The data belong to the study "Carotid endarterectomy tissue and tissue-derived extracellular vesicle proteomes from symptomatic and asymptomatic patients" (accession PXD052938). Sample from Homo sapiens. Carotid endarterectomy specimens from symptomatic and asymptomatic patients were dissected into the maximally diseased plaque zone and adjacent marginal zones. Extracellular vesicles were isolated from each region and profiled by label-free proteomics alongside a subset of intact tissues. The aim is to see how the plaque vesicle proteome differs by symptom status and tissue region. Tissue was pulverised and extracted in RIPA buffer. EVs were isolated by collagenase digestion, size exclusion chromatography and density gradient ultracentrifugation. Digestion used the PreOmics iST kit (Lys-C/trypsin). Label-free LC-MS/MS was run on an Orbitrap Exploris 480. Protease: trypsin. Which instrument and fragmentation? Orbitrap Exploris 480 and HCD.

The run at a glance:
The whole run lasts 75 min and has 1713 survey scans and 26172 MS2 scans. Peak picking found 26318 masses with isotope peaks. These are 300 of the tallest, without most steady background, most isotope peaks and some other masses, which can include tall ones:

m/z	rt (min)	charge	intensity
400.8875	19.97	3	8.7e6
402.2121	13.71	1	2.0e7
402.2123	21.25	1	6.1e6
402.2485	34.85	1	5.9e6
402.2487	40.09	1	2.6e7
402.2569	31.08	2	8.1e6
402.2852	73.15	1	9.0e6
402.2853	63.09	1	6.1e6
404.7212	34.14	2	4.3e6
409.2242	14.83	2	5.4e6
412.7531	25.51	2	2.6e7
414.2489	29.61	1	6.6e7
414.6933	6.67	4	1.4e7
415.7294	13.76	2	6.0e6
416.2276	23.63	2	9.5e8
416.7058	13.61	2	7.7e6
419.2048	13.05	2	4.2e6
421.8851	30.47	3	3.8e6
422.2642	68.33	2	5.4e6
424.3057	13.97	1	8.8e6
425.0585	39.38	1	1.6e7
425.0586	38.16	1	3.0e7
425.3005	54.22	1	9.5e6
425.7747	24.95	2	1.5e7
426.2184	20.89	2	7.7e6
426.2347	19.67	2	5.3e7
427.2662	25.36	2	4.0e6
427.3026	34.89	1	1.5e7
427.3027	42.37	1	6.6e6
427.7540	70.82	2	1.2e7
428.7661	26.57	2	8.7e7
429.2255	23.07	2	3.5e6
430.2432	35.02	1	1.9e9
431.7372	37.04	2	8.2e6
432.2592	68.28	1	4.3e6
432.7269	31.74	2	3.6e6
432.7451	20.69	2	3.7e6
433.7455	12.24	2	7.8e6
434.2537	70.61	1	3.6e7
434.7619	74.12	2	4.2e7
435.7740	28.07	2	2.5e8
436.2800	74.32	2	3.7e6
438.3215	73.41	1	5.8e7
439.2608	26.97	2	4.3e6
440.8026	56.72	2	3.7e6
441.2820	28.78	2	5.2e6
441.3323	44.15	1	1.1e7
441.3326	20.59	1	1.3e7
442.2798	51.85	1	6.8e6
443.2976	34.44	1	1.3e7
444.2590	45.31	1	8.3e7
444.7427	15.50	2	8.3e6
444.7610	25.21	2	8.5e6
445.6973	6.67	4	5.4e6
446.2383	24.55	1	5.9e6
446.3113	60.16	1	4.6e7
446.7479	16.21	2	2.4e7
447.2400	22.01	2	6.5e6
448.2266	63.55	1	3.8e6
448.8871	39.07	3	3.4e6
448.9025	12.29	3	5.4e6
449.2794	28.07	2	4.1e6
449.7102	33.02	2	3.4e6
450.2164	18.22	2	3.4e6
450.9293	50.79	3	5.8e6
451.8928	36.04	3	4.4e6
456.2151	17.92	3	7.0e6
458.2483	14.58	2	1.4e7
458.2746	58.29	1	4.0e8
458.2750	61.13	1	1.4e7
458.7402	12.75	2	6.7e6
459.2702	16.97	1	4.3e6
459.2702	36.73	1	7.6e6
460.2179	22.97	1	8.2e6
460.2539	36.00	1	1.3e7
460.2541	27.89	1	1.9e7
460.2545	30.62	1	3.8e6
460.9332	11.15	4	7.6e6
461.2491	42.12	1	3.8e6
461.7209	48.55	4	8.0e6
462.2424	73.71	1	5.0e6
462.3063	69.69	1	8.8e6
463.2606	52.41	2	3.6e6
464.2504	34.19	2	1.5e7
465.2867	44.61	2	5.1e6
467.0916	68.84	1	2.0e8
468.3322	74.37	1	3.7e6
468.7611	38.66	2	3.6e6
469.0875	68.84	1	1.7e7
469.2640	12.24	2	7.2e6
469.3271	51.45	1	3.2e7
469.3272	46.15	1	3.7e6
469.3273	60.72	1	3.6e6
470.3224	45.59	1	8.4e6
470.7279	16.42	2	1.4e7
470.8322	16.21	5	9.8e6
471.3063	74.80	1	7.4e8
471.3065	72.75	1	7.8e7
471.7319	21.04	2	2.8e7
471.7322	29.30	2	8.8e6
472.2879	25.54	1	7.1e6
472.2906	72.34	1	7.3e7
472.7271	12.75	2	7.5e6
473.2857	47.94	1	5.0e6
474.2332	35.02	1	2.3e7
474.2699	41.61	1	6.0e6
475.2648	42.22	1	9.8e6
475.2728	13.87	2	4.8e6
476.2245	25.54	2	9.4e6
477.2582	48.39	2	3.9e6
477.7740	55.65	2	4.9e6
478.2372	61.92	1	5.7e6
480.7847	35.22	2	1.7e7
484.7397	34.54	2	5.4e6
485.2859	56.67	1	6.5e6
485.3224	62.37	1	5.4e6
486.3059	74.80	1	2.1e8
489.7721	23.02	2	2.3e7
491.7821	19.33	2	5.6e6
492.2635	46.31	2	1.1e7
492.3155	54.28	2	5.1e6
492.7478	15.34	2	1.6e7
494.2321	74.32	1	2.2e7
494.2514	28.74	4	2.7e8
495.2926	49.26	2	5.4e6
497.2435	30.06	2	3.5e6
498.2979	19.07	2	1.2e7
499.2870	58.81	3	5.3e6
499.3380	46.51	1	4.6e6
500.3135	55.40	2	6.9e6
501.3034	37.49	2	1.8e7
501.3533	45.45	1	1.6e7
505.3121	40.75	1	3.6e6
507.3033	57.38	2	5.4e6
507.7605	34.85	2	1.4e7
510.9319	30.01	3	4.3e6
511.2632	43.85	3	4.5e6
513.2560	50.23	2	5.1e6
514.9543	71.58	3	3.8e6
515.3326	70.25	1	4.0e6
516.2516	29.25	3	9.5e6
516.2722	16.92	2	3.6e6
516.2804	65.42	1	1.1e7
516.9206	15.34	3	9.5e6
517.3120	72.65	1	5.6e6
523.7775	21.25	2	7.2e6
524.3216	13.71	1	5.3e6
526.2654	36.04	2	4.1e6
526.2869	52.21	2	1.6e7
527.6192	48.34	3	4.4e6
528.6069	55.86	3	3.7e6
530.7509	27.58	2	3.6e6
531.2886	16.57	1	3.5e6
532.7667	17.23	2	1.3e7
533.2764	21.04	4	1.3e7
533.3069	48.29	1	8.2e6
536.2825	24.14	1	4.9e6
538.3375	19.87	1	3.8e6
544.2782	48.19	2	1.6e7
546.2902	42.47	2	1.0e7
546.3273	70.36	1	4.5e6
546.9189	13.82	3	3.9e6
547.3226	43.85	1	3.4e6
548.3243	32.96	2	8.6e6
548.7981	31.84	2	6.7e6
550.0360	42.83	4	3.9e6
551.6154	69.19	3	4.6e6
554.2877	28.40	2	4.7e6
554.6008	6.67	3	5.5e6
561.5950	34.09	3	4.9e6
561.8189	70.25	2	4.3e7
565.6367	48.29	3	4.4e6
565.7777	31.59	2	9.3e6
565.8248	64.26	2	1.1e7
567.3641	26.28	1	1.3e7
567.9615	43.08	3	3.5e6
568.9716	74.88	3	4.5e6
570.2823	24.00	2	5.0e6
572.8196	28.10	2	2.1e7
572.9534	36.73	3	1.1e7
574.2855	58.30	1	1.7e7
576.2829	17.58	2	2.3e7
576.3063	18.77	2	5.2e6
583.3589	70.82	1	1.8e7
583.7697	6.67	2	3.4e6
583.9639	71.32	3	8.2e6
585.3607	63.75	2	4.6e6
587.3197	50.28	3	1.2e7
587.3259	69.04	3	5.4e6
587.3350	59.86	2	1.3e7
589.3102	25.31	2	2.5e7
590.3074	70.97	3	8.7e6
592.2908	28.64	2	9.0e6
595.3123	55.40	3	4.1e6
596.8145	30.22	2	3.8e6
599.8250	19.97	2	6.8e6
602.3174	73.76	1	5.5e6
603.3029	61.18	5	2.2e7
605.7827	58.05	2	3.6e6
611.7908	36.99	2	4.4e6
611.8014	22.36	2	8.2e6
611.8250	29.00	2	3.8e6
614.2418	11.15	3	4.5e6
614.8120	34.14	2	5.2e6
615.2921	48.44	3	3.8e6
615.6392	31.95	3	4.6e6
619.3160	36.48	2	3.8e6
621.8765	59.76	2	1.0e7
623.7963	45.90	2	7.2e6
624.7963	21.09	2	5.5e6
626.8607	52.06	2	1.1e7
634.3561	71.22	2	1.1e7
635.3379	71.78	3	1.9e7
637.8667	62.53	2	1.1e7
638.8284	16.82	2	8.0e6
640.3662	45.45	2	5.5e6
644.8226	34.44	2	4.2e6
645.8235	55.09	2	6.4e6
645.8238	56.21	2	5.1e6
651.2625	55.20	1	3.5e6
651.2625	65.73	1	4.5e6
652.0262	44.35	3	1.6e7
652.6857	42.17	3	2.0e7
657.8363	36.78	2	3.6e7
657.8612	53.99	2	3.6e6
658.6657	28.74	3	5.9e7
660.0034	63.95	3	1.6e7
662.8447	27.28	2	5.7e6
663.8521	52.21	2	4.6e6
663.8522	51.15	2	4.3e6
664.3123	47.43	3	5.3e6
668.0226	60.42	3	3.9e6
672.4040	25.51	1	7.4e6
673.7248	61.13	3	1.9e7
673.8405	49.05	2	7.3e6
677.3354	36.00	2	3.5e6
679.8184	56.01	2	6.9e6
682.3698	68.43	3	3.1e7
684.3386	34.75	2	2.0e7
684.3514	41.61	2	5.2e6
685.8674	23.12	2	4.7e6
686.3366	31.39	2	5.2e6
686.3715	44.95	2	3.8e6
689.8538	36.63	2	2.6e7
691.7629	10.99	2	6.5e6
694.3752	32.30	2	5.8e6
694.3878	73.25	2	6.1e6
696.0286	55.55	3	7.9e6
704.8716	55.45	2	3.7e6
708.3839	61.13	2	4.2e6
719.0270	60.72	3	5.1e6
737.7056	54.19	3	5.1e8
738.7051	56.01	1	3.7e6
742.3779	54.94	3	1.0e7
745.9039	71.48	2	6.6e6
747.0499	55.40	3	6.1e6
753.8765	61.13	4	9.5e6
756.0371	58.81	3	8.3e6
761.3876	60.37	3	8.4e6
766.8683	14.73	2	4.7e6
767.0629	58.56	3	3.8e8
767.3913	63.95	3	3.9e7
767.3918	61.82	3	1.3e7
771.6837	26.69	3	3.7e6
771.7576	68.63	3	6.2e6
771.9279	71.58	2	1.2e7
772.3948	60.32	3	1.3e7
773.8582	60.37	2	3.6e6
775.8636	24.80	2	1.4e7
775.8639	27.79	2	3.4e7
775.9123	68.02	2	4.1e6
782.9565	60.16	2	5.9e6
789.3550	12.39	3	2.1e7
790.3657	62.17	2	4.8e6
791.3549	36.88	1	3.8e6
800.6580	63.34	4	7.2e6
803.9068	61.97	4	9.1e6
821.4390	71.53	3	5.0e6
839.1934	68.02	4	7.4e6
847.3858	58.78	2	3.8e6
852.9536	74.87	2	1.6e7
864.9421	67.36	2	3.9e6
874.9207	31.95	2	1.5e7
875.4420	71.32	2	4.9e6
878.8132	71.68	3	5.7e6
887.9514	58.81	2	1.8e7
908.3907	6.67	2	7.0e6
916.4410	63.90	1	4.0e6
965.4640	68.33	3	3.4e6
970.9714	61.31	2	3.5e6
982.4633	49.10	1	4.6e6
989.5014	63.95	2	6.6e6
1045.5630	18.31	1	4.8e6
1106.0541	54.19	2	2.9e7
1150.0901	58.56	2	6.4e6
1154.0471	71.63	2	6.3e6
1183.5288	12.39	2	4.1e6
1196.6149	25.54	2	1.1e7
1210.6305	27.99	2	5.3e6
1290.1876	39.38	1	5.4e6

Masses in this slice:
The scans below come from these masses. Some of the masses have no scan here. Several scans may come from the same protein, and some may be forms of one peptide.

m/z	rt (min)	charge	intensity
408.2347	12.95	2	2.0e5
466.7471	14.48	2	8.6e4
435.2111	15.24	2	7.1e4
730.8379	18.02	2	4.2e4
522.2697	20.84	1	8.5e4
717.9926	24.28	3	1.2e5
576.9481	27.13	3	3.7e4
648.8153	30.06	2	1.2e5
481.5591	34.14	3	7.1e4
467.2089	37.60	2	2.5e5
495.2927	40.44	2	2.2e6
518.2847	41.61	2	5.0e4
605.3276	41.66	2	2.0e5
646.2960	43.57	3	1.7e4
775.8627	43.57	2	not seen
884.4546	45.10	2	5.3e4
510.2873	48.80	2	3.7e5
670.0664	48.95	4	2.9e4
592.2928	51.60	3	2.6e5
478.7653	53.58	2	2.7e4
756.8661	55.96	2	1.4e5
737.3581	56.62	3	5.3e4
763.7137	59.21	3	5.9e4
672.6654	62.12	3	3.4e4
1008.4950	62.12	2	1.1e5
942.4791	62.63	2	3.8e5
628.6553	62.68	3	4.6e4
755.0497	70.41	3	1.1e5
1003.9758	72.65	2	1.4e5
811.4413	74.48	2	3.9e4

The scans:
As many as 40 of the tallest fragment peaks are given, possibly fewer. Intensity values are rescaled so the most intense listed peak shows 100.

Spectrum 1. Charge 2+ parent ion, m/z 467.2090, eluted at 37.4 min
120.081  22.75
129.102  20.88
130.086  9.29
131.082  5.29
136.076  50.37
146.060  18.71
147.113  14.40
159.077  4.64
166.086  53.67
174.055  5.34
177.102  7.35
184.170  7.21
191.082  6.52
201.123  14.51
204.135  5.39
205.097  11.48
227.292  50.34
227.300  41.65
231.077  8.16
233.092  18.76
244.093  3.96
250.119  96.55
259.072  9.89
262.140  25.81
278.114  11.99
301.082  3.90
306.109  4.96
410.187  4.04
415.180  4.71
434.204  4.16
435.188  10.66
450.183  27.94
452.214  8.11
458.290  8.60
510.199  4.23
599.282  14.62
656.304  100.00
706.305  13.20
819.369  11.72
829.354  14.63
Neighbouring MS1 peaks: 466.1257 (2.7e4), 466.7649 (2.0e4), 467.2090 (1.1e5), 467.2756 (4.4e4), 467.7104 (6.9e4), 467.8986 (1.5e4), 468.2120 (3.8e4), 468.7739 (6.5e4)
Ion assignments: y1 +K (147.113), y2 +D (262.140), y3 +W[+3.9949] (452.214), y4 +F (599.282), y5 +G (656.304), y6 +Y (819.369), y6++ (410.187), b2 +NY (278.114), y1-H2O (129.102), y1-NH3 (130.086), y3-H2O (434.204), y3-NH3 (435.188), a2 (250.119), int GF-CO (177.102), int GF (205.097), int W[+3.9949]D (306.109), int GFW[+3.9949]D (510.199), immonium F (120.081), immonium Y (136.076)
Match: NYGFW[+3.9949]DK (confidence 90%)
Protein: Hyaluronan and proteoglycan link protein 1 (HAPLN1, P10915)

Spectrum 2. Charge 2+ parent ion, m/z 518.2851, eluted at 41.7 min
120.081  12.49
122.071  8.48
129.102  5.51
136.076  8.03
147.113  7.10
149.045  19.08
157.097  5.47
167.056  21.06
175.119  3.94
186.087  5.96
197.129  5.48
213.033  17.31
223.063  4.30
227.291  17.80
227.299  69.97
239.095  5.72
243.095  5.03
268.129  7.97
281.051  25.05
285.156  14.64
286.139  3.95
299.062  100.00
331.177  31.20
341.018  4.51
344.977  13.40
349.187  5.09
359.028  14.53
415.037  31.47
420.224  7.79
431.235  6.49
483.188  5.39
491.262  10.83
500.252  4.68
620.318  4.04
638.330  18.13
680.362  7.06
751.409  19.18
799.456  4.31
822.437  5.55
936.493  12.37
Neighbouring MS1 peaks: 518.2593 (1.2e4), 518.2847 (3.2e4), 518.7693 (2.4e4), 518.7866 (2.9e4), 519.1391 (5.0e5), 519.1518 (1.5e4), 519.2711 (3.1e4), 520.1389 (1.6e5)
Ion assignments: y1 +K (147.113), y2 +W[+15.9949] (349.187), y3 +A (420.224), y4 +A (491.262), y5 +F (638.330), y6 +I (751.409), y8 +GQ (936.493), b2 +VG (157.097), b3 +Q (285.156), y2-H2O (331.177), b3-NH3 (268.129), a2 (129.102), immonium F (120.081)
Match: VGQIFAAW[+15.9949]K (confidence 90%)
Protein: Hyaluronan and proteoglycan link protein 1 (HAPLN1, P10915) (or a close relative)

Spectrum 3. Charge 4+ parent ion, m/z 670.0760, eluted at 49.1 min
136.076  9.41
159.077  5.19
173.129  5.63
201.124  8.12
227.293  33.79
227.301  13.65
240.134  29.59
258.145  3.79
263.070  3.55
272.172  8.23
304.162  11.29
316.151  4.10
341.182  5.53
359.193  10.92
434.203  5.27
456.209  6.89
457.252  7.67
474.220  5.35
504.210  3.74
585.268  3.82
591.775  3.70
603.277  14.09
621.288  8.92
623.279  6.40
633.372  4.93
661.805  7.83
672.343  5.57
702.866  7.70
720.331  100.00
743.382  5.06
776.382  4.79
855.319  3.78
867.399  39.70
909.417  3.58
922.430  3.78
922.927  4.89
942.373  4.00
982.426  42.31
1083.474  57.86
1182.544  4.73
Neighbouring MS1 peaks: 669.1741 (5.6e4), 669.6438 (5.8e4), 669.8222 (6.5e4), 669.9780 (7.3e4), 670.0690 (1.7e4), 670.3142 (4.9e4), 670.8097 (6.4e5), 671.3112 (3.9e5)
Ion assignments: y5 (457.252), y7 +SQ (672.343), y8 +A (743.382), b16-H2O++ (909.417)
Match: NDP[+15.9949]GHHIIEDMW[+3.9949]LGVTVASQGPAGR (confidence 25%); NDPGHHIIEDM[+15.9949]W[+3.9949]LGVTVASQGPAGR (confidence 10%)
Same sequence; the site is what is uncertain.
Protein: Integrin alpha-3 (ITGA3, P26006), if the peptide is right

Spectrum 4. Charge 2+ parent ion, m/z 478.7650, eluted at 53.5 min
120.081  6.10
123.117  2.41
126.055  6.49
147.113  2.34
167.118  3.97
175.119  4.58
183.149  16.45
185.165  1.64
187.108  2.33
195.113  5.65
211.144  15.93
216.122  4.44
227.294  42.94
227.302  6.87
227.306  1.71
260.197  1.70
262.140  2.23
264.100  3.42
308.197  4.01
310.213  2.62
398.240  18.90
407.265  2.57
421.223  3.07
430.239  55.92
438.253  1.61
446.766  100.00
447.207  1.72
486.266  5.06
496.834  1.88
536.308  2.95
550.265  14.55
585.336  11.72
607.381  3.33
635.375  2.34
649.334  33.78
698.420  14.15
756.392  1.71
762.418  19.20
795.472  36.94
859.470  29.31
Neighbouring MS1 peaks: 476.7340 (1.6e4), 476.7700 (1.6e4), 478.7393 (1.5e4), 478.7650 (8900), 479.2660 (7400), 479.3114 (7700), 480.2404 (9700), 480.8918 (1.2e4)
Ion assignments: y1 +R (175.119), y3 +VM[+15.9949] (421.223), y4 +E (550.265), y5 +V (649.334), y6 +L (762.418), y7 +P (859.470), y7++ (430.239), b2 +PP (195.113), b3 +L (308.197), b4 +V (407.265), b5 +E (536.308), b6 +V (635.375), y4-CH4SO (486.266), y5-CH4SO (585.336), y6-CH4SO (698.420), y7-CH4SO (795.472), y7-CH4SO++ (398.240), a2 (167.118), a6 (607.381), p-CH4SO++ (446.766), int PLV (310.213)
Match: PPLVEVM[+15.9949]R (confidence 99%)
Protein: Basal cell adhesion molecule (BCAM, P50895)

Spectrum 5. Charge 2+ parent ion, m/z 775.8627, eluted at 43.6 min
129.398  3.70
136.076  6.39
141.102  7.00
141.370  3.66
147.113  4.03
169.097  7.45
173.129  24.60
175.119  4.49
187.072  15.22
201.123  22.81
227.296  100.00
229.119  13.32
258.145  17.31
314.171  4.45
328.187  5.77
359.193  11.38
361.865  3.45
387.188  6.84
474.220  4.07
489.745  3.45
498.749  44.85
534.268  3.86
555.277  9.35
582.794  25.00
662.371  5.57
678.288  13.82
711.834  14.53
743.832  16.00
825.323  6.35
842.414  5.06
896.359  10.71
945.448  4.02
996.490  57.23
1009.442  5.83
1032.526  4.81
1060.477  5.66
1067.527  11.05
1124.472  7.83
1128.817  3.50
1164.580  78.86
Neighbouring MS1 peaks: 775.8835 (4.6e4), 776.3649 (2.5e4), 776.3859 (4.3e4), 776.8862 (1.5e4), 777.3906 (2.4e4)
Ion assignments: y1 +R (175.119), y6 (678.288), y7 +M[+15.9949] (825.323), y8 +A (896.359), y9 +L (1009.442), y10 +D (1124.472), b2 +EV (229.119), b3 +V (328.187), y9-CH4SO (945.448), y10-CH4SO (1060.477), a2 (201.123)
Match: EVVVDLAM[+15.9949]PM[+31.9898]ADGR (confidence 70%)
Protein: Prostacyclin synthase (PTGIS, Q16647), if the peptide is right

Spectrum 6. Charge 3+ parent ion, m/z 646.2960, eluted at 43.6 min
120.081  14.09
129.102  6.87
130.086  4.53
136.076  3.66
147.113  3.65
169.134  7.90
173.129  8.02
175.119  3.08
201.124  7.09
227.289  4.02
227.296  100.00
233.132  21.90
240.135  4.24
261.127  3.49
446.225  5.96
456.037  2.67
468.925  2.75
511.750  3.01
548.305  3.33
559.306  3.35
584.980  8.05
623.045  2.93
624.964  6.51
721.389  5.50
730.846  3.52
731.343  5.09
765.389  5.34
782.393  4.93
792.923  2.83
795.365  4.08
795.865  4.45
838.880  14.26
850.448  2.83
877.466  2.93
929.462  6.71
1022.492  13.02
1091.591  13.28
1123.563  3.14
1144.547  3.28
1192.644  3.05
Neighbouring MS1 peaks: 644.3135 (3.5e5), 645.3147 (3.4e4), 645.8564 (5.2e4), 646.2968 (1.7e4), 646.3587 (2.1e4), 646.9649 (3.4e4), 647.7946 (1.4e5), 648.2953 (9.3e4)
Ion assignments: y1 +K (147.113), y4 +PSD (446.225), y5 +L (559.306), y9 (1022.492), y9++ (511.750), y12++ +FTW[+3.9949] (730.846), y13++ +E (795.365), y14++ +S (838.880), b2 +M[+15.9949]I (261.127), y1-H2O (129.102), y1-NH3 (130.086), a2 (233.132), p-CH4SO+++ (624.964), immonium F (120.081), y12++ iso1 (731.343), y13++ iso1 (795.865)
Match: M[+15.9949]ISEFTW[+3.9949]PNHDLPSDK (confidence 40%)
Protein: Unconventional myosin-Id (MYO1D, O94832), if the peptide is right

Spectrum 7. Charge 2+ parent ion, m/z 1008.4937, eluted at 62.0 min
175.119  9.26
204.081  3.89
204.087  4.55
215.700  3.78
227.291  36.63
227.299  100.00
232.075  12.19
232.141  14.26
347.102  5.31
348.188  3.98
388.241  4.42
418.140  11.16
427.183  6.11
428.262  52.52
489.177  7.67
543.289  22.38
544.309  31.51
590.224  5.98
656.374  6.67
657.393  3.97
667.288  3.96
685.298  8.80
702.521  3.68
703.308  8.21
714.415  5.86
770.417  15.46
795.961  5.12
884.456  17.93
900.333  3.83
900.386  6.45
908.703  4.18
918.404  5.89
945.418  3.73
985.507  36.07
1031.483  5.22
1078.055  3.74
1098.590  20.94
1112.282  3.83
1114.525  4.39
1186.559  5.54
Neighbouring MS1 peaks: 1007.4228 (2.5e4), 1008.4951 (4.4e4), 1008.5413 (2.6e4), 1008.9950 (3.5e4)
Ion assignments: y1 +R (175.119), y2 +G (232.141), y4 +PV (428.262), y5 +D (543.289), y6 +I (656.374), y7 +N (770.417), y8 +N (884.456), y9 +T (985.507), y10 +I (1098.590), b2 +AC[+57.0215] (232.075), b4 +AD (418.140), b5 +A (489.177), b6 +T (590.224), b7 +L (703.308), b9 +SQ (918.404), b10 +I (1031.483), b7-H2O (685.298), b9-H2O (900.386), b11-H2O (1114.525), a2 (204.081), int C[+57.0215]AD (347.102)
Match: AC[+57.0215]ADATLSQITNNIDPVGR (confidence 99%)
Protein: Guanine nucleotide-binding protein G(I)/G(S)/G(T) subunit beta-1 (GNB1, P62873)

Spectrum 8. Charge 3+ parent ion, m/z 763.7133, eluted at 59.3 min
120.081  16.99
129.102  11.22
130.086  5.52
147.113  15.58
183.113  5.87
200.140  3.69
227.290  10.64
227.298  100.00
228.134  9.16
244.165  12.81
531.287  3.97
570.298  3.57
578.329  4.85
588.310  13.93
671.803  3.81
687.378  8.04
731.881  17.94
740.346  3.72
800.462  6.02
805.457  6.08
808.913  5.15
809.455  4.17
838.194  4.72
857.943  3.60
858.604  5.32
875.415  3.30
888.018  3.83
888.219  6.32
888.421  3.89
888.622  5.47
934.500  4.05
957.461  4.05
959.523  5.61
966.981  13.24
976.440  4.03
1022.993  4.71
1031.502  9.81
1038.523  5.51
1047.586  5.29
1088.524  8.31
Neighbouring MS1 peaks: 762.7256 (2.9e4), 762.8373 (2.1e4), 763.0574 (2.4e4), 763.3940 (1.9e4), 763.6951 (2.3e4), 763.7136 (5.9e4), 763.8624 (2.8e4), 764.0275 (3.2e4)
Ion assignments: y1 +K (147.113), y5 (578.329), y7 +NI (805.457), y8 +E (934.500), y9 +L (1047.586), y13++ (808.913), y16++ +STQ (966.981), y17++ +E (1031.502), y18++ +N (1088.524), b2 +IN (228.134), y1-H2O (129.102), y1-NH3 (130.086), y17-NH3++ (1022.993), a2 (200.140), immonium F (120.081)
Match: INESTQNW[+3.9949]HQLENIGNFIK (confidence 85%)
Protein: Calponin-1 (CNN1, P51911)

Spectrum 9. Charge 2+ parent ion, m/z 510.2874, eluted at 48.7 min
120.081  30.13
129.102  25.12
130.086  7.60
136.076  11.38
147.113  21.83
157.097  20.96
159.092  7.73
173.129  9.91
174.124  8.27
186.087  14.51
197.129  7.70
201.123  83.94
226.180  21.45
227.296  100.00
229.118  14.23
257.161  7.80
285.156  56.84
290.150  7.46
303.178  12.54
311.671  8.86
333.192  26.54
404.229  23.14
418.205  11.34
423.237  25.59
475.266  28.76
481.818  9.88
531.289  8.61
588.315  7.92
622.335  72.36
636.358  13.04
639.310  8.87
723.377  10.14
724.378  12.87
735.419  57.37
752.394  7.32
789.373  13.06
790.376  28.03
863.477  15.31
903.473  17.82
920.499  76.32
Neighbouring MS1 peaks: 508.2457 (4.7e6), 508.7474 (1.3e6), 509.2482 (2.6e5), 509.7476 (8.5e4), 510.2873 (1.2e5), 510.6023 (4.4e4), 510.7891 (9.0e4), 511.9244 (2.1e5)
Relative to scan 2, this peptide measures about 16.00 Da lighter. The peaks in common include scan 2's b2, b3 and y1. Shifted by that mass: that scan's y2 to 333.192, y3 to 404.229, y4 to 475.266, y5 to 622.335, y6 to 735.419.
Ion assignments: y1 +K (147.113), y2 +W (333.192), y3 +A (404.229), y4 +A (475.266), y5 +F (622.335), y5++ (311.671), y6 +I (735.419), y7 +Q (863.477), y8 +G (920.499), b2 +VG (157.097), b3 +Q (285.156), y1-NH3 (130.086), y8-NH3 (903.473), a2 (129.102), a3 (257.161), int GQ (186.087), int FAA (290.150), immonium F (120.081), immonium W (159.092)
Match: VGQIFAAWK (confidence 65%); VGQLFAAWK (confidence 35%)
These differ only by I and L, which have the same mass.
Protein: Hyaluronan and proteoglycan link protein 1 (HAPLN1, P10915) (or a close relative)

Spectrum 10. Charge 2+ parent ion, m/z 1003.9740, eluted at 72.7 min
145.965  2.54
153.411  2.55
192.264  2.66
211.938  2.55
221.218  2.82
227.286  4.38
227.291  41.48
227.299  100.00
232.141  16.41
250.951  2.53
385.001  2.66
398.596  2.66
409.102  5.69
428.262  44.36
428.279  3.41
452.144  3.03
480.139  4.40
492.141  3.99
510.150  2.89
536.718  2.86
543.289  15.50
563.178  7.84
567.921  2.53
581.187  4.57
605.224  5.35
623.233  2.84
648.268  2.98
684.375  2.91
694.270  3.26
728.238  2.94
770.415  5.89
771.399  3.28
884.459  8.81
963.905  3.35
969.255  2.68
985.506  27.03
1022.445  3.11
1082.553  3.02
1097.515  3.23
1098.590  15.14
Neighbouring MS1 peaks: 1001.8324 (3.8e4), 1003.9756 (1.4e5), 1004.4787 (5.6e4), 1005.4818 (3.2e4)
Compared with scan 7, the neutral mass is about 9.04 Da lighter. Recurring here: that scan's y2, y4, y5, y7, y8, y9 and y10. Moved by the same mass: scan 7's b4 to 409.102, b5 to 480.139, b6 to 581.187, b7 to 694.270, b10 to 1022.445.
Ion assignments: y2 +GR (232.141), y4 +PV (428.262), y5 +D (543.289), y7 +NI (770.415), y8 +N (884.459), y9 +T (985.506), y10 +I (1098.590), b4 (409.102), b5 +A (480.139), b6 +T (581.187), b7 +L (694.270), b10 +SQI (1022.445), b6-H2O (563.178), a5 (452.144)
Match: AC[+47.9847]ADATLSQITNNIDPVGR (confidence 85%)
Protein: Guanine nucleotide-binding protein G(I)/G(S)/G(T) subunit beta-1 (GNB1, P62873)

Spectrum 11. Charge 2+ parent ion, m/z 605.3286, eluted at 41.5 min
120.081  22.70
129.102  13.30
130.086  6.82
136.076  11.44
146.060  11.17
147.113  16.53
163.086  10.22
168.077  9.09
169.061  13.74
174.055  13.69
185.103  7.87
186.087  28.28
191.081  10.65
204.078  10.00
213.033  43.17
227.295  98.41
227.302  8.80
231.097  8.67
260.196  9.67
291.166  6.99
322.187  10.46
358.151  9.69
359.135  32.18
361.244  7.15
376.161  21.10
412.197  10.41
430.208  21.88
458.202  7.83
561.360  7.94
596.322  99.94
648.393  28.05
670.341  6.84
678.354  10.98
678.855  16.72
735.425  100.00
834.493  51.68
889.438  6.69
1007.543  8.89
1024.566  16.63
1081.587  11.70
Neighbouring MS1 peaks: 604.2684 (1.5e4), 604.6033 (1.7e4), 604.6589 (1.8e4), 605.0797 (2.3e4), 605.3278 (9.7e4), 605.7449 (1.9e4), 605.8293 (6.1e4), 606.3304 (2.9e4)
Ion assignments: y1 +K (147.113), y2 +L (260.196), y3 +T (361.244), y5 +SL (561.360), y6 +S (648.393), y7 +S (735.425), y8 +V (834.493), y9 +W[+3.9949] (1024.566), y10 +G (1081.587), b2 +QG (186.087), b3 +W[+3.9949] (376.161), y1-H2O (129.102), y1-NH3 (130.086), y9-NH3 (1007.543), b2-H2O (168.077), b2-NH3 (169.061), b3-H2O (358.151), b3-NH3 (359.135), b4-NH3 (458.202), p-H2O++ (596.322)
Match: QGW[+3.9949]VSSSLTLK (confidence 90%)
Protein: Basal cell adhesion molecule (BCAM, P50895)

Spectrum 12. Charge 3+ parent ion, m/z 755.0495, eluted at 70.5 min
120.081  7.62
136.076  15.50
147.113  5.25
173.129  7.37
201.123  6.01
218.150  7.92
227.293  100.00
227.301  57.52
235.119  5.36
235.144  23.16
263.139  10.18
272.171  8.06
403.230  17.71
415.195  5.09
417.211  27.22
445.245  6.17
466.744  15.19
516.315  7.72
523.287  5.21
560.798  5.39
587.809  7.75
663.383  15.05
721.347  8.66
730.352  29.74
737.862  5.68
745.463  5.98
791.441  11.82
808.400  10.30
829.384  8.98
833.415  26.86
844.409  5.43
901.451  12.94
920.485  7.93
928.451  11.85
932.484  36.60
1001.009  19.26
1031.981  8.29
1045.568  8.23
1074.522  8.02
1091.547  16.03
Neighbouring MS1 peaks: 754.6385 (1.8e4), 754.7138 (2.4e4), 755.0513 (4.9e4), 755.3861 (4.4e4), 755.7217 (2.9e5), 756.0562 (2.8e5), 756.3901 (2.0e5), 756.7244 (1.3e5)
Ion assignments: y2 +PR (272.171), y12++ (730.352), y14++ +LD (844.409), y17++ +TVL (1001.009), b2 +YV (263.139), b13++ (737.862), y12-H2O++ (721.347), b4-H2O (445.245), a2 (235.144), immonium Y (136.076)
Match: YVTVLLDPHSYDAVVW[+3.9949]EPR (confidence 35%)
Protein: Prostacyclin synthase (PTGIS, Q16647), if the peptide is right

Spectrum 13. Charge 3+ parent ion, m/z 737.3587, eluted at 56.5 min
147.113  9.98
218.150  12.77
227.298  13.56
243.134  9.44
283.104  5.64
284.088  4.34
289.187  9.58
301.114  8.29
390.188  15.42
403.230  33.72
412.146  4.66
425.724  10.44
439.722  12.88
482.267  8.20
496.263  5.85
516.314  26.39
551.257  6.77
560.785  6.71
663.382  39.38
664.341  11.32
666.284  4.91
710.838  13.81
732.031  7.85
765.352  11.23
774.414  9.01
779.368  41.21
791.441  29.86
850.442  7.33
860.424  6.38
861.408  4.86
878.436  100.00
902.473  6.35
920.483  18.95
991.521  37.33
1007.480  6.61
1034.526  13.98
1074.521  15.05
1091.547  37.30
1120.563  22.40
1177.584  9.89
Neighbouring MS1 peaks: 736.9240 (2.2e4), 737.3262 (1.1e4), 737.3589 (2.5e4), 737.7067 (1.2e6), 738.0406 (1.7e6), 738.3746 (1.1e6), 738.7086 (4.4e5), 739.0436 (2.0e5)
Ion assignments: no ion series assigned
Match: no peptide assigned

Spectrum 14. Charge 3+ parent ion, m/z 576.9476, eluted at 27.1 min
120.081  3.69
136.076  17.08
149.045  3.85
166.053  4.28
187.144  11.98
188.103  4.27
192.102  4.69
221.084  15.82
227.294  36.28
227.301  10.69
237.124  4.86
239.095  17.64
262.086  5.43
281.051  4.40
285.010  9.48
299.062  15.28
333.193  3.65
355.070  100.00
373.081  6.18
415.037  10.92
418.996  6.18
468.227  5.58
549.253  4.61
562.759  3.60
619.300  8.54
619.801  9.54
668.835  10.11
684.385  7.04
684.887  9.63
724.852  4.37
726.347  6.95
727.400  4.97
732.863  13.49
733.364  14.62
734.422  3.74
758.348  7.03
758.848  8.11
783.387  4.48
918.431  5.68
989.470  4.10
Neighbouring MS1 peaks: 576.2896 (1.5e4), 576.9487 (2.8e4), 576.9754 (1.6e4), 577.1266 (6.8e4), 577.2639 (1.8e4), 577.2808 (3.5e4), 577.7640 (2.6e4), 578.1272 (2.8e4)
Ion assignments: y9++ (562.759), y10++ +L (619.300), y11++ +V (668.835), y12++ +Q (732.863), y13++ +T (783.387), a2 (237.124), immonium Y (136.076), y10++ iso1 (619.801), y12++ iso1 (733.364)
Match: YTQVLW[+3.9949]SGSEDQRR (confidence 35%)
Protein: Integrin alpha-3 (ITGA3, P26006), if the peptide is right

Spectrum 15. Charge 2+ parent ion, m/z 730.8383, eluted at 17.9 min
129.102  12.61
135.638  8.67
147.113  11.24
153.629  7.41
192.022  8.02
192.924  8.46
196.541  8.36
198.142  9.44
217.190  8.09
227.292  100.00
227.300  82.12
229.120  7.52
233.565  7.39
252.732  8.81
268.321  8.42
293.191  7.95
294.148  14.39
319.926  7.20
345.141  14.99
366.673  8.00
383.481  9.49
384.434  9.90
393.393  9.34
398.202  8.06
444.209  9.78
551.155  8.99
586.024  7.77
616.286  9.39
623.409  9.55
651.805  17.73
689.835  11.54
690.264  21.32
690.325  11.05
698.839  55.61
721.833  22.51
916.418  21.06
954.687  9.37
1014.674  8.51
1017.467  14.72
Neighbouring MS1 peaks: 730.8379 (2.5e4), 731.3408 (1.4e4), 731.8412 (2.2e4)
Ion assignments: y1 +K (147.113), y2 +M[+15.9949] (294.148), y7 (916.418), y8 +T (1017.467), y10++ +DV (616.286), y11++ +A (651.805), b4 (345.141), b5 +V (444.209), y1-H2O (129.102), p-CH4SO++ (698.839), p-H2O++ (721.833)
Match: GTADVTHDLQEM[+15.9949]K (confidence 99%)
Protein: Solute carrier family 2, facilitated glucose transporter member 1 (SLC2A1, P11166)

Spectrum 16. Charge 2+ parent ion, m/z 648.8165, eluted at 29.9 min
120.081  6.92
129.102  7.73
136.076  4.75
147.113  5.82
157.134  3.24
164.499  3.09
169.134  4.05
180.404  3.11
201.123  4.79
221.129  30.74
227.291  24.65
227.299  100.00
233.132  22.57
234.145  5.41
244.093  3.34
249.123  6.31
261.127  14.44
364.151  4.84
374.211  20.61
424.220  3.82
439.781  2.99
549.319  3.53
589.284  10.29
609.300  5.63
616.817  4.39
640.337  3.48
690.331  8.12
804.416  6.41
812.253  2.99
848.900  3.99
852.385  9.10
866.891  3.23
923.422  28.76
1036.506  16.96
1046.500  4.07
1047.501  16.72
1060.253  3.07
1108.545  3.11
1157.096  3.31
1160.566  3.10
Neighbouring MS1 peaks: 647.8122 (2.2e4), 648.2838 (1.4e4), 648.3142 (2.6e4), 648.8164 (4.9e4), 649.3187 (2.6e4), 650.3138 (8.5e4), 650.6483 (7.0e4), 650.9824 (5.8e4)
Ion assignments: y1 +K (147.113), y3 +SW[+3.9949] (424.220), y5 +GQ (609.300), y7 +DQ (852.385), y8 +A (923.422), y9 +L (1036.506), b2 +M[+15.9949]L (261.127), b3 +L (374.211), y1-H2O (129.102), a2 (233.132), p-CH4SO++ (616.817)
Match: M[+15.9949]LLADQGQSW[+3.9949]K (confidence 85%)
Protein: Glutathione S-transferase P (GSTP1, P09211)

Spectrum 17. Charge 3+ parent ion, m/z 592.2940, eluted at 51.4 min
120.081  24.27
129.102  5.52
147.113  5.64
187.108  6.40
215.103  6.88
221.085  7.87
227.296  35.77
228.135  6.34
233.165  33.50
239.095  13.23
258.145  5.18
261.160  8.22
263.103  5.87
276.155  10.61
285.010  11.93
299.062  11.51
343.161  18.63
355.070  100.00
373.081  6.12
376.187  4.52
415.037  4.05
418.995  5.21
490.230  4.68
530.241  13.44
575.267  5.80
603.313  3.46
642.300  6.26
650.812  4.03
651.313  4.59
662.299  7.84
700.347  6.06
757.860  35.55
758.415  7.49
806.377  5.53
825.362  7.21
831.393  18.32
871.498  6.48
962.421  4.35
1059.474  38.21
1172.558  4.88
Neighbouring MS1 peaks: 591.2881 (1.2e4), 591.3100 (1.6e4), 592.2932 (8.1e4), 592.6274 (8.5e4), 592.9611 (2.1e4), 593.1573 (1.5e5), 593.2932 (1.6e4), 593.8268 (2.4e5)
Ion assignments: y1 +K (147.113), y2 +E (276.155), y5 +PSD (575.267), y6 +S (662.299), y7 +Y (825.362), y8 +H (962.421), y9 +P (1059.474), y9++ (530.241), y10 +L (1172.558), y11++ +Q (650.812), y12++ +V (700.347), y13++ +D (757.860), y14++ +F (831.393), b2 +IF (261.160), b3 +D (376.187), b5 +VQ (603.313), y1-H2O (129.102), y2-H2O (258.145), y11-NH3++ (642.300), b14-NH3++ (806.377), a2 (233.165), int DV-CO (187.108), int DV (215.103), int VQ (228.135), int FD (263.103), int DVQ (343.161), int FDVQ (490.230), immonium F (120.081), y11++ iso1 (651.313)
Match: IFDVQLPHYSPSDEK (confidence 99%)
Protein: Prostacyclin synthase (PTGIS, Q16647)

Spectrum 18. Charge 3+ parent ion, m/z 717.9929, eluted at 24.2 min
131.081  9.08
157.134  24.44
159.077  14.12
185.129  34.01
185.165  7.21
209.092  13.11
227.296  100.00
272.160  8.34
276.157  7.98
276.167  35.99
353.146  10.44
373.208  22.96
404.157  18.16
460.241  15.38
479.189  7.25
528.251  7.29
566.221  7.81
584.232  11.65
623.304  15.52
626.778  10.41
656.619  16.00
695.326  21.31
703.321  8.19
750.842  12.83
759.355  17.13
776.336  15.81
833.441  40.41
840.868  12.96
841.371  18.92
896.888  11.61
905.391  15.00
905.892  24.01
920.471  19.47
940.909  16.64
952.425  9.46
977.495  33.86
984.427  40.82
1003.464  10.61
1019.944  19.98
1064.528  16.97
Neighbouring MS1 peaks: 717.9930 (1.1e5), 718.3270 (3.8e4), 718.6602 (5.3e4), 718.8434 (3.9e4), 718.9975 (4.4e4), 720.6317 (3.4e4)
Ion assignments: y2 +TR (276.167), y4 +HD (528.251), y6 +TM[+15.9949] (776.336), y8 +QV (1003.464), y10++ +EL (623.304), y12++ +GS (695.326), y13++ +Q (759.355), y14++ +M[+31.9898] (840.868), y15++ +E (905.391), y16++ +A (940.909), y17++ +S (984.427), y17+++ (656.619), y18++ +A (1019.944), b2 +LA (185.129), b3 +S (272.160), y13-NH3++ (750.842), y17-CH4SO++ (952.425), a2 (157.134), int AS-CO (131.081), int AS (159.077), y14++ iso1 (841.371), y15++ iso1 (905.892)
Match: LASAEM[+31.9898]QGSELQVTM[+15.9949]HDTR (confidence 90%)
Protein: Basal cell adhesion molecule (BCAM, P50895)

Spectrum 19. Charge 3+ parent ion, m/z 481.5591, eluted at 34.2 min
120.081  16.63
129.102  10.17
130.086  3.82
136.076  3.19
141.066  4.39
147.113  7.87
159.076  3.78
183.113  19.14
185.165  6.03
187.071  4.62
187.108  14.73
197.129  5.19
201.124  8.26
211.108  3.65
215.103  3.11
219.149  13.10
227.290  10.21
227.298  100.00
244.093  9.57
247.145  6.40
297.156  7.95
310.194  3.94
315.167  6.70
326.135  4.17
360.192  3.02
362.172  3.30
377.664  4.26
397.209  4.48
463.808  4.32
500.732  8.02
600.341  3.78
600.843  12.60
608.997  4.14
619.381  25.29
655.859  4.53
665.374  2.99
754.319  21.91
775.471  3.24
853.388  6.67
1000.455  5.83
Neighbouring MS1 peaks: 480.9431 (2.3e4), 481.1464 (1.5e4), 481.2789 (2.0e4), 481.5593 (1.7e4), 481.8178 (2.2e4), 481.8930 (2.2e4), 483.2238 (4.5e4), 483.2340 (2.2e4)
Ion assignments: y1 +K (147.113), y6 (754.319), y6++ (377.664), y7 +V (853.388), y8 +F (1000.455), y8++ (500.732), y1-H2O (129.102), y1-NH3 (130.086), b2-H2O (211.108), b3-H2O (326.135), a2 (201.124), int DVF (362.172), immonium F (120.081), immonium Y (136.076)
Match: EVDVFVSM[+15.9949]GYH[+15.9949]K (confidence 35%)
Protein: Hyaluronan and proteoglycan link protein 1 (HAPLN1, P10915), if the peptide is right

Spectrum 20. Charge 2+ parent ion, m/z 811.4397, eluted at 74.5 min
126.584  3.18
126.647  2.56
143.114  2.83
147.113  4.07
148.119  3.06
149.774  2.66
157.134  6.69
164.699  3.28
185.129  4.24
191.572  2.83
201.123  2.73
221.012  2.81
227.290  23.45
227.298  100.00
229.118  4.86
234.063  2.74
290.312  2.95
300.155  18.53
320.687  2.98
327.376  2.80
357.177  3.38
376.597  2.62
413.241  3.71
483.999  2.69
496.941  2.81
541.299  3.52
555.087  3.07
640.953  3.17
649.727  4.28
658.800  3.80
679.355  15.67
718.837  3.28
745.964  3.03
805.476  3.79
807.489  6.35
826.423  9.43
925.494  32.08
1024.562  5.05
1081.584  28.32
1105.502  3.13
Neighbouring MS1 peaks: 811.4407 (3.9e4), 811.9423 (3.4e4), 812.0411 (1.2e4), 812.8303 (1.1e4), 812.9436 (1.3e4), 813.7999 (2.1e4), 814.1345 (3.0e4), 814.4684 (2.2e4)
Ion assignments: y5 (679.355), y6 +F (826.423), y7 +V (925.494), y8 +V (1024.562), y9 +G (1081.584), b2 +AL (185.129), b3 +D (300.155), b4 +L (413.241), b5 +Q (541.299), a2 (157.134), int DLQ (357.177)
Match: ALDLQGVVFPYFPR (confidence 99%)
Protein: Hyaluronan and proteoglycan link protein 1 (HAPLN1, P10915)

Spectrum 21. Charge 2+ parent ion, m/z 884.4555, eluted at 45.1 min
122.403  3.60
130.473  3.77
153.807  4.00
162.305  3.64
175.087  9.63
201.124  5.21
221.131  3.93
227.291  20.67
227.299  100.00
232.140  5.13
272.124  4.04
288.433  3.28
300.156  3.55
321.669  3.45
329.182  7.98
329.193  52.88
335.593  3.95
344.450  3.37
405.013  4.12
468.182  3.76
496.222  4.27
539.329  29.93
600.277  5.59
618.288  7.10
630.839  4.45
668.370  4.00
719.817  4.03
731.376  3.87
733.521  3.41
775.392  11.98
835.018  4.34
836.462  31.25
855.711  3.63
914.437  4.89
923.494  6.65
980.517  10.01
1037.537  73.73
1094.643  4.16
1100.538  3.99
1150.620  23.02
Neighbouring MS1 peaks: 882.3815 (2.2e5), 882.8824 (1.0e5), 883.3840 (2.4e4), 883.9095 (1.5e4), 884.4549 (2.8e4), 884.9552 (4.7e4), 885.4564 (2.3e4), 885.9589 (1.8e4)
Ion assignments: y2 +GR (232.140), y3 +P (329.193), y5 +PI (539.329), y6 +E (668.370), y8 +PA (836.462), y9 +S (923.494), y10 +G (980.517), y11 +G (1037.537), y12 +L (1150.620), b2 +LS (201.124), b5 +W[+15.9949]SQ (618.288), b6 +L (731.376), b11 (1100.538), y13-H2O++ (630.839), y15-H2O++ (775.392), b5-H2O (600.277), b9-H2O (914.437), int SQL (329.182)
Match: LSW[+15.9949]SQLGGSPAEPIPGR (confidence 70%)
Protein: Basal cell adhesion molecule (BCAM, P50895), if the peptide is right

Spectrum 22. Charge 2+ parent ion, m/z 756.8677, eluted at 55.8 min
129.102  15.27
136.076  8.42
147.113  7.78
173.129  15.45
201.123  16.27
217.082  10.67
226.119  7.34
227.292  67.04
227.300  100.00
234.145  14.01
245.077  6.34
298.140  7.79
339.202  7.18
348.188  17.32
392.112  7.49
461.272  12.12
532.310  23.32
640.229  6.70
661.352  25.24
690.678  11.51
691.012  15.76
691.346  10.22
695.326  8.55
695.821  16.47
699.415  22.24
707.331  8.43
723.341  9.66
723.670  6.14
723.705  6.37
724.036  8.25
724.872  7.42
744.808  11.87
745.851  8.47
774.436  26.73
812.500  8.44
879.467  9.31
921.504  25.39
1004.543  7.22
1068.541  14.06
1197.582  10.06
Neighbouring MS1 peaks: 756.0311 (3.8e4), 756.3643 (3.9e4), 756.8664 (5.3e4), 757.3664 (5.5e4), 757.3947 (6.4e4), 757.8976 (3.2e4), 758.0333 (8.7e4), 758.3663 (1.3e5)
Ion assignments: y1 +K (147.113), y2 +S (234.145), y3 +N (348.188), y4 +L (461.272), y5 +A (532.310), y6 +E (661.352), y7 +L (774.436), y8 +F (921.504), y9 +M[+15.9949] (1068.541), y10 +E (1197.582), y12++ +TD (707.331), b2 +VT (201.123), y1-H2O (129.102), y9-CH4SO (1004.543), b3-H2O (298.140), a2 (173.129), p-CH4SO++ (724.872), int DEM[+15.9949] (392.112)
Match: VTDEM[+15.9949]FLEALNSK (confidence 99%)
Protein: Unconventional myosin-Id (MYO1D, O94832)

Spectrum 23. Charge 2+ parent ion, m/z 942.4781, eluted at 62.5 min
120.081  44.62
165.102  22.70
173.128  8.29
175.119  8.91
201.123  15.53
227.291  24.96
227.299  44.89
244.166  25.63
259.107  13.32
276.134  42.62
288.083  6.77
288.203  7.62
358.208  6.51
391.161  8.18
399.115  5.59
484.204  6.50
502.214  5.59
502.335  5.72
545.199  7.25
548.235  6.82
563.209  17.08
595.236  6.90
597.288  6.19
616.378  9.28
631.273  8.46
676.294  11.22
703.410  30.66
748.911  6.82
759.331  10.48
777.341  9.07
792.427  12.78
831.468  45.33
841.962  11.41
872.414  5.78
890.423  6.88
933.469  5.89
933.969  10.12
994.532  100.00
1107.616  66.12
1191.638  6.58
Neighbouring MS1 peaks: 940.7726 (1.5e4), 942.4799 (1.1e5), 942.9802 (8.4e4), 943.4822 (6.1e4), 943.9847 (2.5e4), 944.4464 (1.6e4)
Ion assignments: y1 +R (175.119), y2 +L (288.203), y4 +TI (502.335), y5 +N (616.378), y6 +S (703.410), y7 +Q (831.468), y8 +Y (994.532), y9 +L (1107.616), b2 +FQ (276.134), b3 +D (391.161), b5 +GD (563.209), b6 +L (676.294), b7 +T (777.341), b8 +L (890.423), y10-NH3 (1191.638), b2-NH3 (259.107), b5-H2O (545.199), b7-H2O (759.331), b8-H2O (872.414), p-H2O++ (933.469), p-NH3++ (933.969), int DGD (288.083), immonium F (120.081)
Match: FQDGDLTLYQSNTILR (confidence 99%)
Protein: Glutathione S-transferase P (GSTP1, P09211)

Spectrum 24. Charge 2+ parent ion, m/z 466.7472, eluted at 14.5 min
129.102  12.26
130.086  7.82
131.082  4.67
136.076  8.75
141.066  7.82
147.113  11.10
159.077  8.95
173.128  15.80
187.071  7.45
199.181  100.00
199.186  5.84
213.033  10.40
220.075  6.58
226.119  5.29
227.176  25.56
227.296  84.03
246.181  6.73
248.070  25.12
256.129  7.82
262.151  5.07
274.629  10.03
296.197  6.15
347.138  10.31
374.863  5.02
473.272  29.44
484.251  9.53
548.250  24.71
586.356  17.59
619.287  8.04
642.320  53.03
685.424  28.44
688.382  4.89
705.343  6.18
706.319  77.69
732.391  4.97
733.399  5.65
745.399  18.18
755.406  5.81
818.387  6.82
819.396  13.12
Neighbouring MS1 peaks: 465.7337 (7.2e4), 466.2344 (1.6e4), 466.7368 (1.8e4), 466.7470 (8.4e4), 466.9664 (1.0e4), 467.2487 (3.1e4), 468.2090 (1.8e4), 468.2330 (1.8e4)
Ion assignments: y4 (548.250), y4++ (274.629), y5 +A (619.287), y6 +S (706.319), y7 +I (819.396), b2 +II (227.176), y4-CH4SO (484.251), y6-CH4SO (642.320), y7-CH4SO (755.406), b3-H2O (296.197), a2 (199.181), int SAP (256.129)
Match: IISAPEM[+15.9949]R (confidence 65%); SC[+57.0215]VLPQTK (confidence 10%); IISAP[+15.9949]EMR (confidence 10%)
Protein: Insulin-like growth factor-binding protein 5 (IGFBP5, P24593), if the peptide is right

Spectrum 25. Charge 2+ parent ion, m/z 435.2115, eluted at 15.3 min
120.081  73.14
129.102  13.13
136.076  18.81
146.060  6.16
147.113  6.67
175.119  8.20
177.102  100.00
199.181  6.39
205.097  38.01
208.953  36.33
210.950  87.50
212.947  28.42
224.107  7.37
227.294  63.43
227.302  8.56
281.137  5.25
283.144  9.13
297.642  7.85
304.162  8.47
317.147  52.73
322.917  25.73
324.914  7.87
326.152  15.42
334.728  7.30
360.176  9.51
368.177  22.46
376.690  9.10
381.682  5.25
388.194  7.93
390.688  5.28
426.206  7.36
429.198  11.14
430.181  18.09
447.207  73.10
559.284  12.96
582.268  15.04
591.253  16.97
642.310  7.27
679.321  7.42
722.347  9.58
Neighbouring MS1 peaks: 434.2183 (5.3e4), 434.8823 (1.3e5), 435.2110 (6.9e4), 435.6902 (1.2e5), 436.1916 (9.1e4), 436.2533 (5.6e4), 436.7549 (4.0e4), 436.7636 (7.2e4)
Ion assignments: y5 (559.284), y6 +Y (722.347), b4 (582.268), b5 +P (679.321), b6++ +T (390.688), b6-H2O++ (381.682), a2 (283.144), p-H2O++ (426.206), immonium F (120.081), immonium Y (136.076)
Match: FYRDPTA (confidence 90%)
Protein: Hyaluronan and proteoglycan link protein 1 (HAPLN1, P10915)

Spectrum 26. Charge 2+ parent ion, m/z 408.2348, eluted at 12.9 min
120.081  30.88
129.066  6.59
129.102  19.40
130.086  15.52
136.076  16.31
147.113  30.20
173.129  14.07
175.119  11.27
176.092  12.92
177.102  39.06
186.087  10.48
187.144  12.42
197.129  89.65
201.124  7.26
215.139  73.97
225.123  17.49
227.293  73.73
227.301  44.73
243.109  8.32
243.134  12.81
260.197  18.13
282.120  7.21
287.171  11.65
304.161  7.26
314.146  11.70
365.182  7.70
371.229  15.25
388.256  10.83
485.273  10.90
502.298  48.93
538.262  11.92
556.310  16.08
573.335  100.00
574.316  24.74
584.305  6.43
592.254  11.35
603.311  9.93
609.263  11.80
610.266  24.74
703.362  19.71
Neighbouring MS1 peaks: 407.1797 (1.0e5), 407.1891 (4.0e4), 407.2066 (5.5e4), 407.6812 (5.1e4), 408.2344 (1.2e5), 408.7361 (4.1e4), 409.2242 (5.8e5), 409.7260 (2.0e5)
Ion assignments: y1 +K (147.113), y2 +L (260.197), y3 +Q (388.256), y4 +N (502.298), y5 +A (573.335), y5++ (287.171), b2 +EL (243.134), y1-H2O (129.102), y1-NH3 (130.086), y3-NH3 (371.229), y4-NH3 (485.273), y5-NH3 (556.310), b2-H2O (225.123), b5-H2O (538.262), a2 (215.139), int AN (186.087), int NQ (243.109), int ANQ (314.146)
Match: ELANQLK (confidence 99%)
Protein: Urea transporter 1 (SLC14A1, Q13336)

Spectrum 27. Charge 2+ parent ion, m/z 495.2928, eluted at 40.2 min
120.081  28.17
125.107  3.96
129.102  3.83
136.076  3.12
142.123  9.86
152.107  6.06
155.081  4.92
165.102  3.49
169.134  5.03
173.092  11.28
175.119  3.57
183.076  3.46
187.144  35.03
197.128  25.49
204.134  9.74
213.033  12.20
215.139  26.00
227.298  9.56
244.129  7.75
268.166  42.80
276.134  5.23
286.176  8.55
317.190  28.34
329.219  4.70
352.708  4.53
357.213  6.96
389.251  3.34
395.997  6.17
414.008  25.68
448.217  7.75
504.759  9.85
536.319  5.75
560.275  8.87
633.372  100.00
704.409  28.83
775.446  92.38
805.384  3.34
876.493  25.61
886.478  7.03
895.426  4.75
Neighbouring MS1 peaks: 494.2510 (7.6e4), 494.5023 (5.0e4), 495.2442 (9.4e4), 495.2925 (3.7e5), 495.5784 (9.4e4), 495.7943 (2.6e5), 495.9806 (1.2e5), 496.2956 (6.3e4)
Ion assignments: y1 +R (175.119), y3 +IT (389.251), y4 +F (536.319), y5 +P (633.372), y5++ (317.190), y6 +A (704.409), y6++ (352.708), y7 +A (775.446), y8 +T (876.493), b2 +LT (215.139), b3 +A (286.176), b4 +A (357.213), b2-H2O (197.128), b3-H2O (268.166), a2 (187.144), a4 (329.219), int TA-H2O (155.081), int TA (173.092), int TAA (244.129), immonium F (120.081)
Match: LTAAPFITR (confidence 99%)
Protein: Prostacyclin synthase (PTGIS, Q16647)

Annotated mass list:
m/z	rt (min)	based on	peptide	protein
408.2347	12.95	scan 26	ELANQLK	SLC14A1
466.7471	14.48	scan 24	IISAPEM[+15.9949]R (uncertain)	IGFBP5, if the peptide is right
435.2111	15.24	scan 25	FYRDPTA	HAPLN1
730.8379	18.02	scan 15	GTADVTHDLQEM[+15.9949]K	SLC2A1
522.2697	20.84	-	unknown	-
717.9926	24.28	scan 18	LASAEM[+31.9898]QGSELQVTM[+15.9949]HDTR	BCAM
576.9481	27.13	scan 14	YTQVLW[+3.9949]SGSEDQRR (only a guess)	ITGA3, if the peptide is right
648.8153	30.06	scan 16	M[+15.9949]LLADQGQSW[+3.9949]K	GSTP1
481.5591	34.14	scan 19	EVDVFVSM[+15.9949]GYH[+15.9949]K (only a guess)	HAPLN1, if the peptide is right
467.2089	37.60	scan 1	NYGFW[+3.9949]DK	HAPLN1
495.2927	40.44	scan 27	LTAAPFITR	PTGIS
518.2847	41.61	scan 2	VGQIFAAW[+15.9949]K	HAPLN1 (or a close relative)
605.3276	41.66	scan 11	QGW[+3.9949]VSSSLTLK	BCAM
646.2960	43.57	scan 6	M[+15.9949]ISEFTW[+3.9949]PNHDLPSDK (only a guess)	MYO1D, if the peptide is right
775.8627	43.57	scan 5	EVVVDLAM[+15.9949]PM[+31.9898]ADGR (uncertain)	PTGIS, if the peptide is right
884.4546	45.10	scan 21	LSW[+15.9949]SQLGGSPAEPIPGR (uncertain)	BCAM, if the peptide is right
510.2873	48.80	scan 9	VGQIFAAWK (I or L uncertain)	HAPLN1 (or a close relative)
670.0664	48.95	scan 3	NDP[+15.9949]GHHIIEDMW[+3.9949]LGVTVASQGPAGR (only a guess)	ITGA3, if the peptide is right
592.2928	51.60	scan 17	IFDVQLPHYSPSDEK	PTGIS
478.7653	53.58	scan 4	PPLVEVM[+15.9949]R	BCAM
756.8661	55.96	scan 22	VTDEM[+15.9949]FLEALNSK	MYO1D
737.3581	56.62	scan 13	unknown	-
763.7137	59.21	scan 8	INESTQNW[+3.9949]HQLENIGNFIK	CNN1
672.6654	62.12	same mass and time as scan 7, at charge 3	AC[+57.0215]ADATLSQITNNIDPVGR	GNB1
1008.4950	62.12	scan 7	AC[+57.0215]ADATLSQITNNIDPVGR	GNB1
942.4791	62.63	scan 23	FQDGDLTLYQSNTILR	GSTP1
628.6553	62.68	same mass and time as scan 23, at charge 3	FQDGDLTLYQSNTILR	GSTP1
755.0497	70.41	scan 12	YVTVLLDPHSYDAVVW[+3.9949]EPR (only a guess)	PTGIS, if the peptide is right
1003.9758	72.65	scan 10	AC[+47.9847]ADATLSQITNNIDPVGR	GNB1
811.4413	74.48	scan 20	ALDLQGVVFPYFPR	HAPLN1

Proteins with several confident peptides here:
- Scans 1, 2, 9, 20 and 25: 4 peptides of Hyaluronan and proteoglycan link protein 1 (HAPLN1, P10915). These scans cover residues 63-69, 153-166, 237-243 and 289-297 of its 354 residues. 1 of the peptides could also come from a close relative. Scan 19 may belong here too.
- Scans 4, 11 and 18: 3 peptides of Basal cell adhesion molecule (BCAM, P50895). These scans cover residues 38-45, 78-96 and 500-510 of its 628 residues. Scan 21 may belong here too.
- Scans 16 and 23: 2 peptides of Glutathione S-transferase P (GSTP1, P09211). These scans cover residues 20-30 and 56-71 of its 210 residues.
- Scans 17 and 27: 2 peptides of Prostacyclin synthase (PTGIS, Q16647). These scans cover residues 107-121 and 351-359 of its 500 residues. Scans 5 and 12 may belong here too.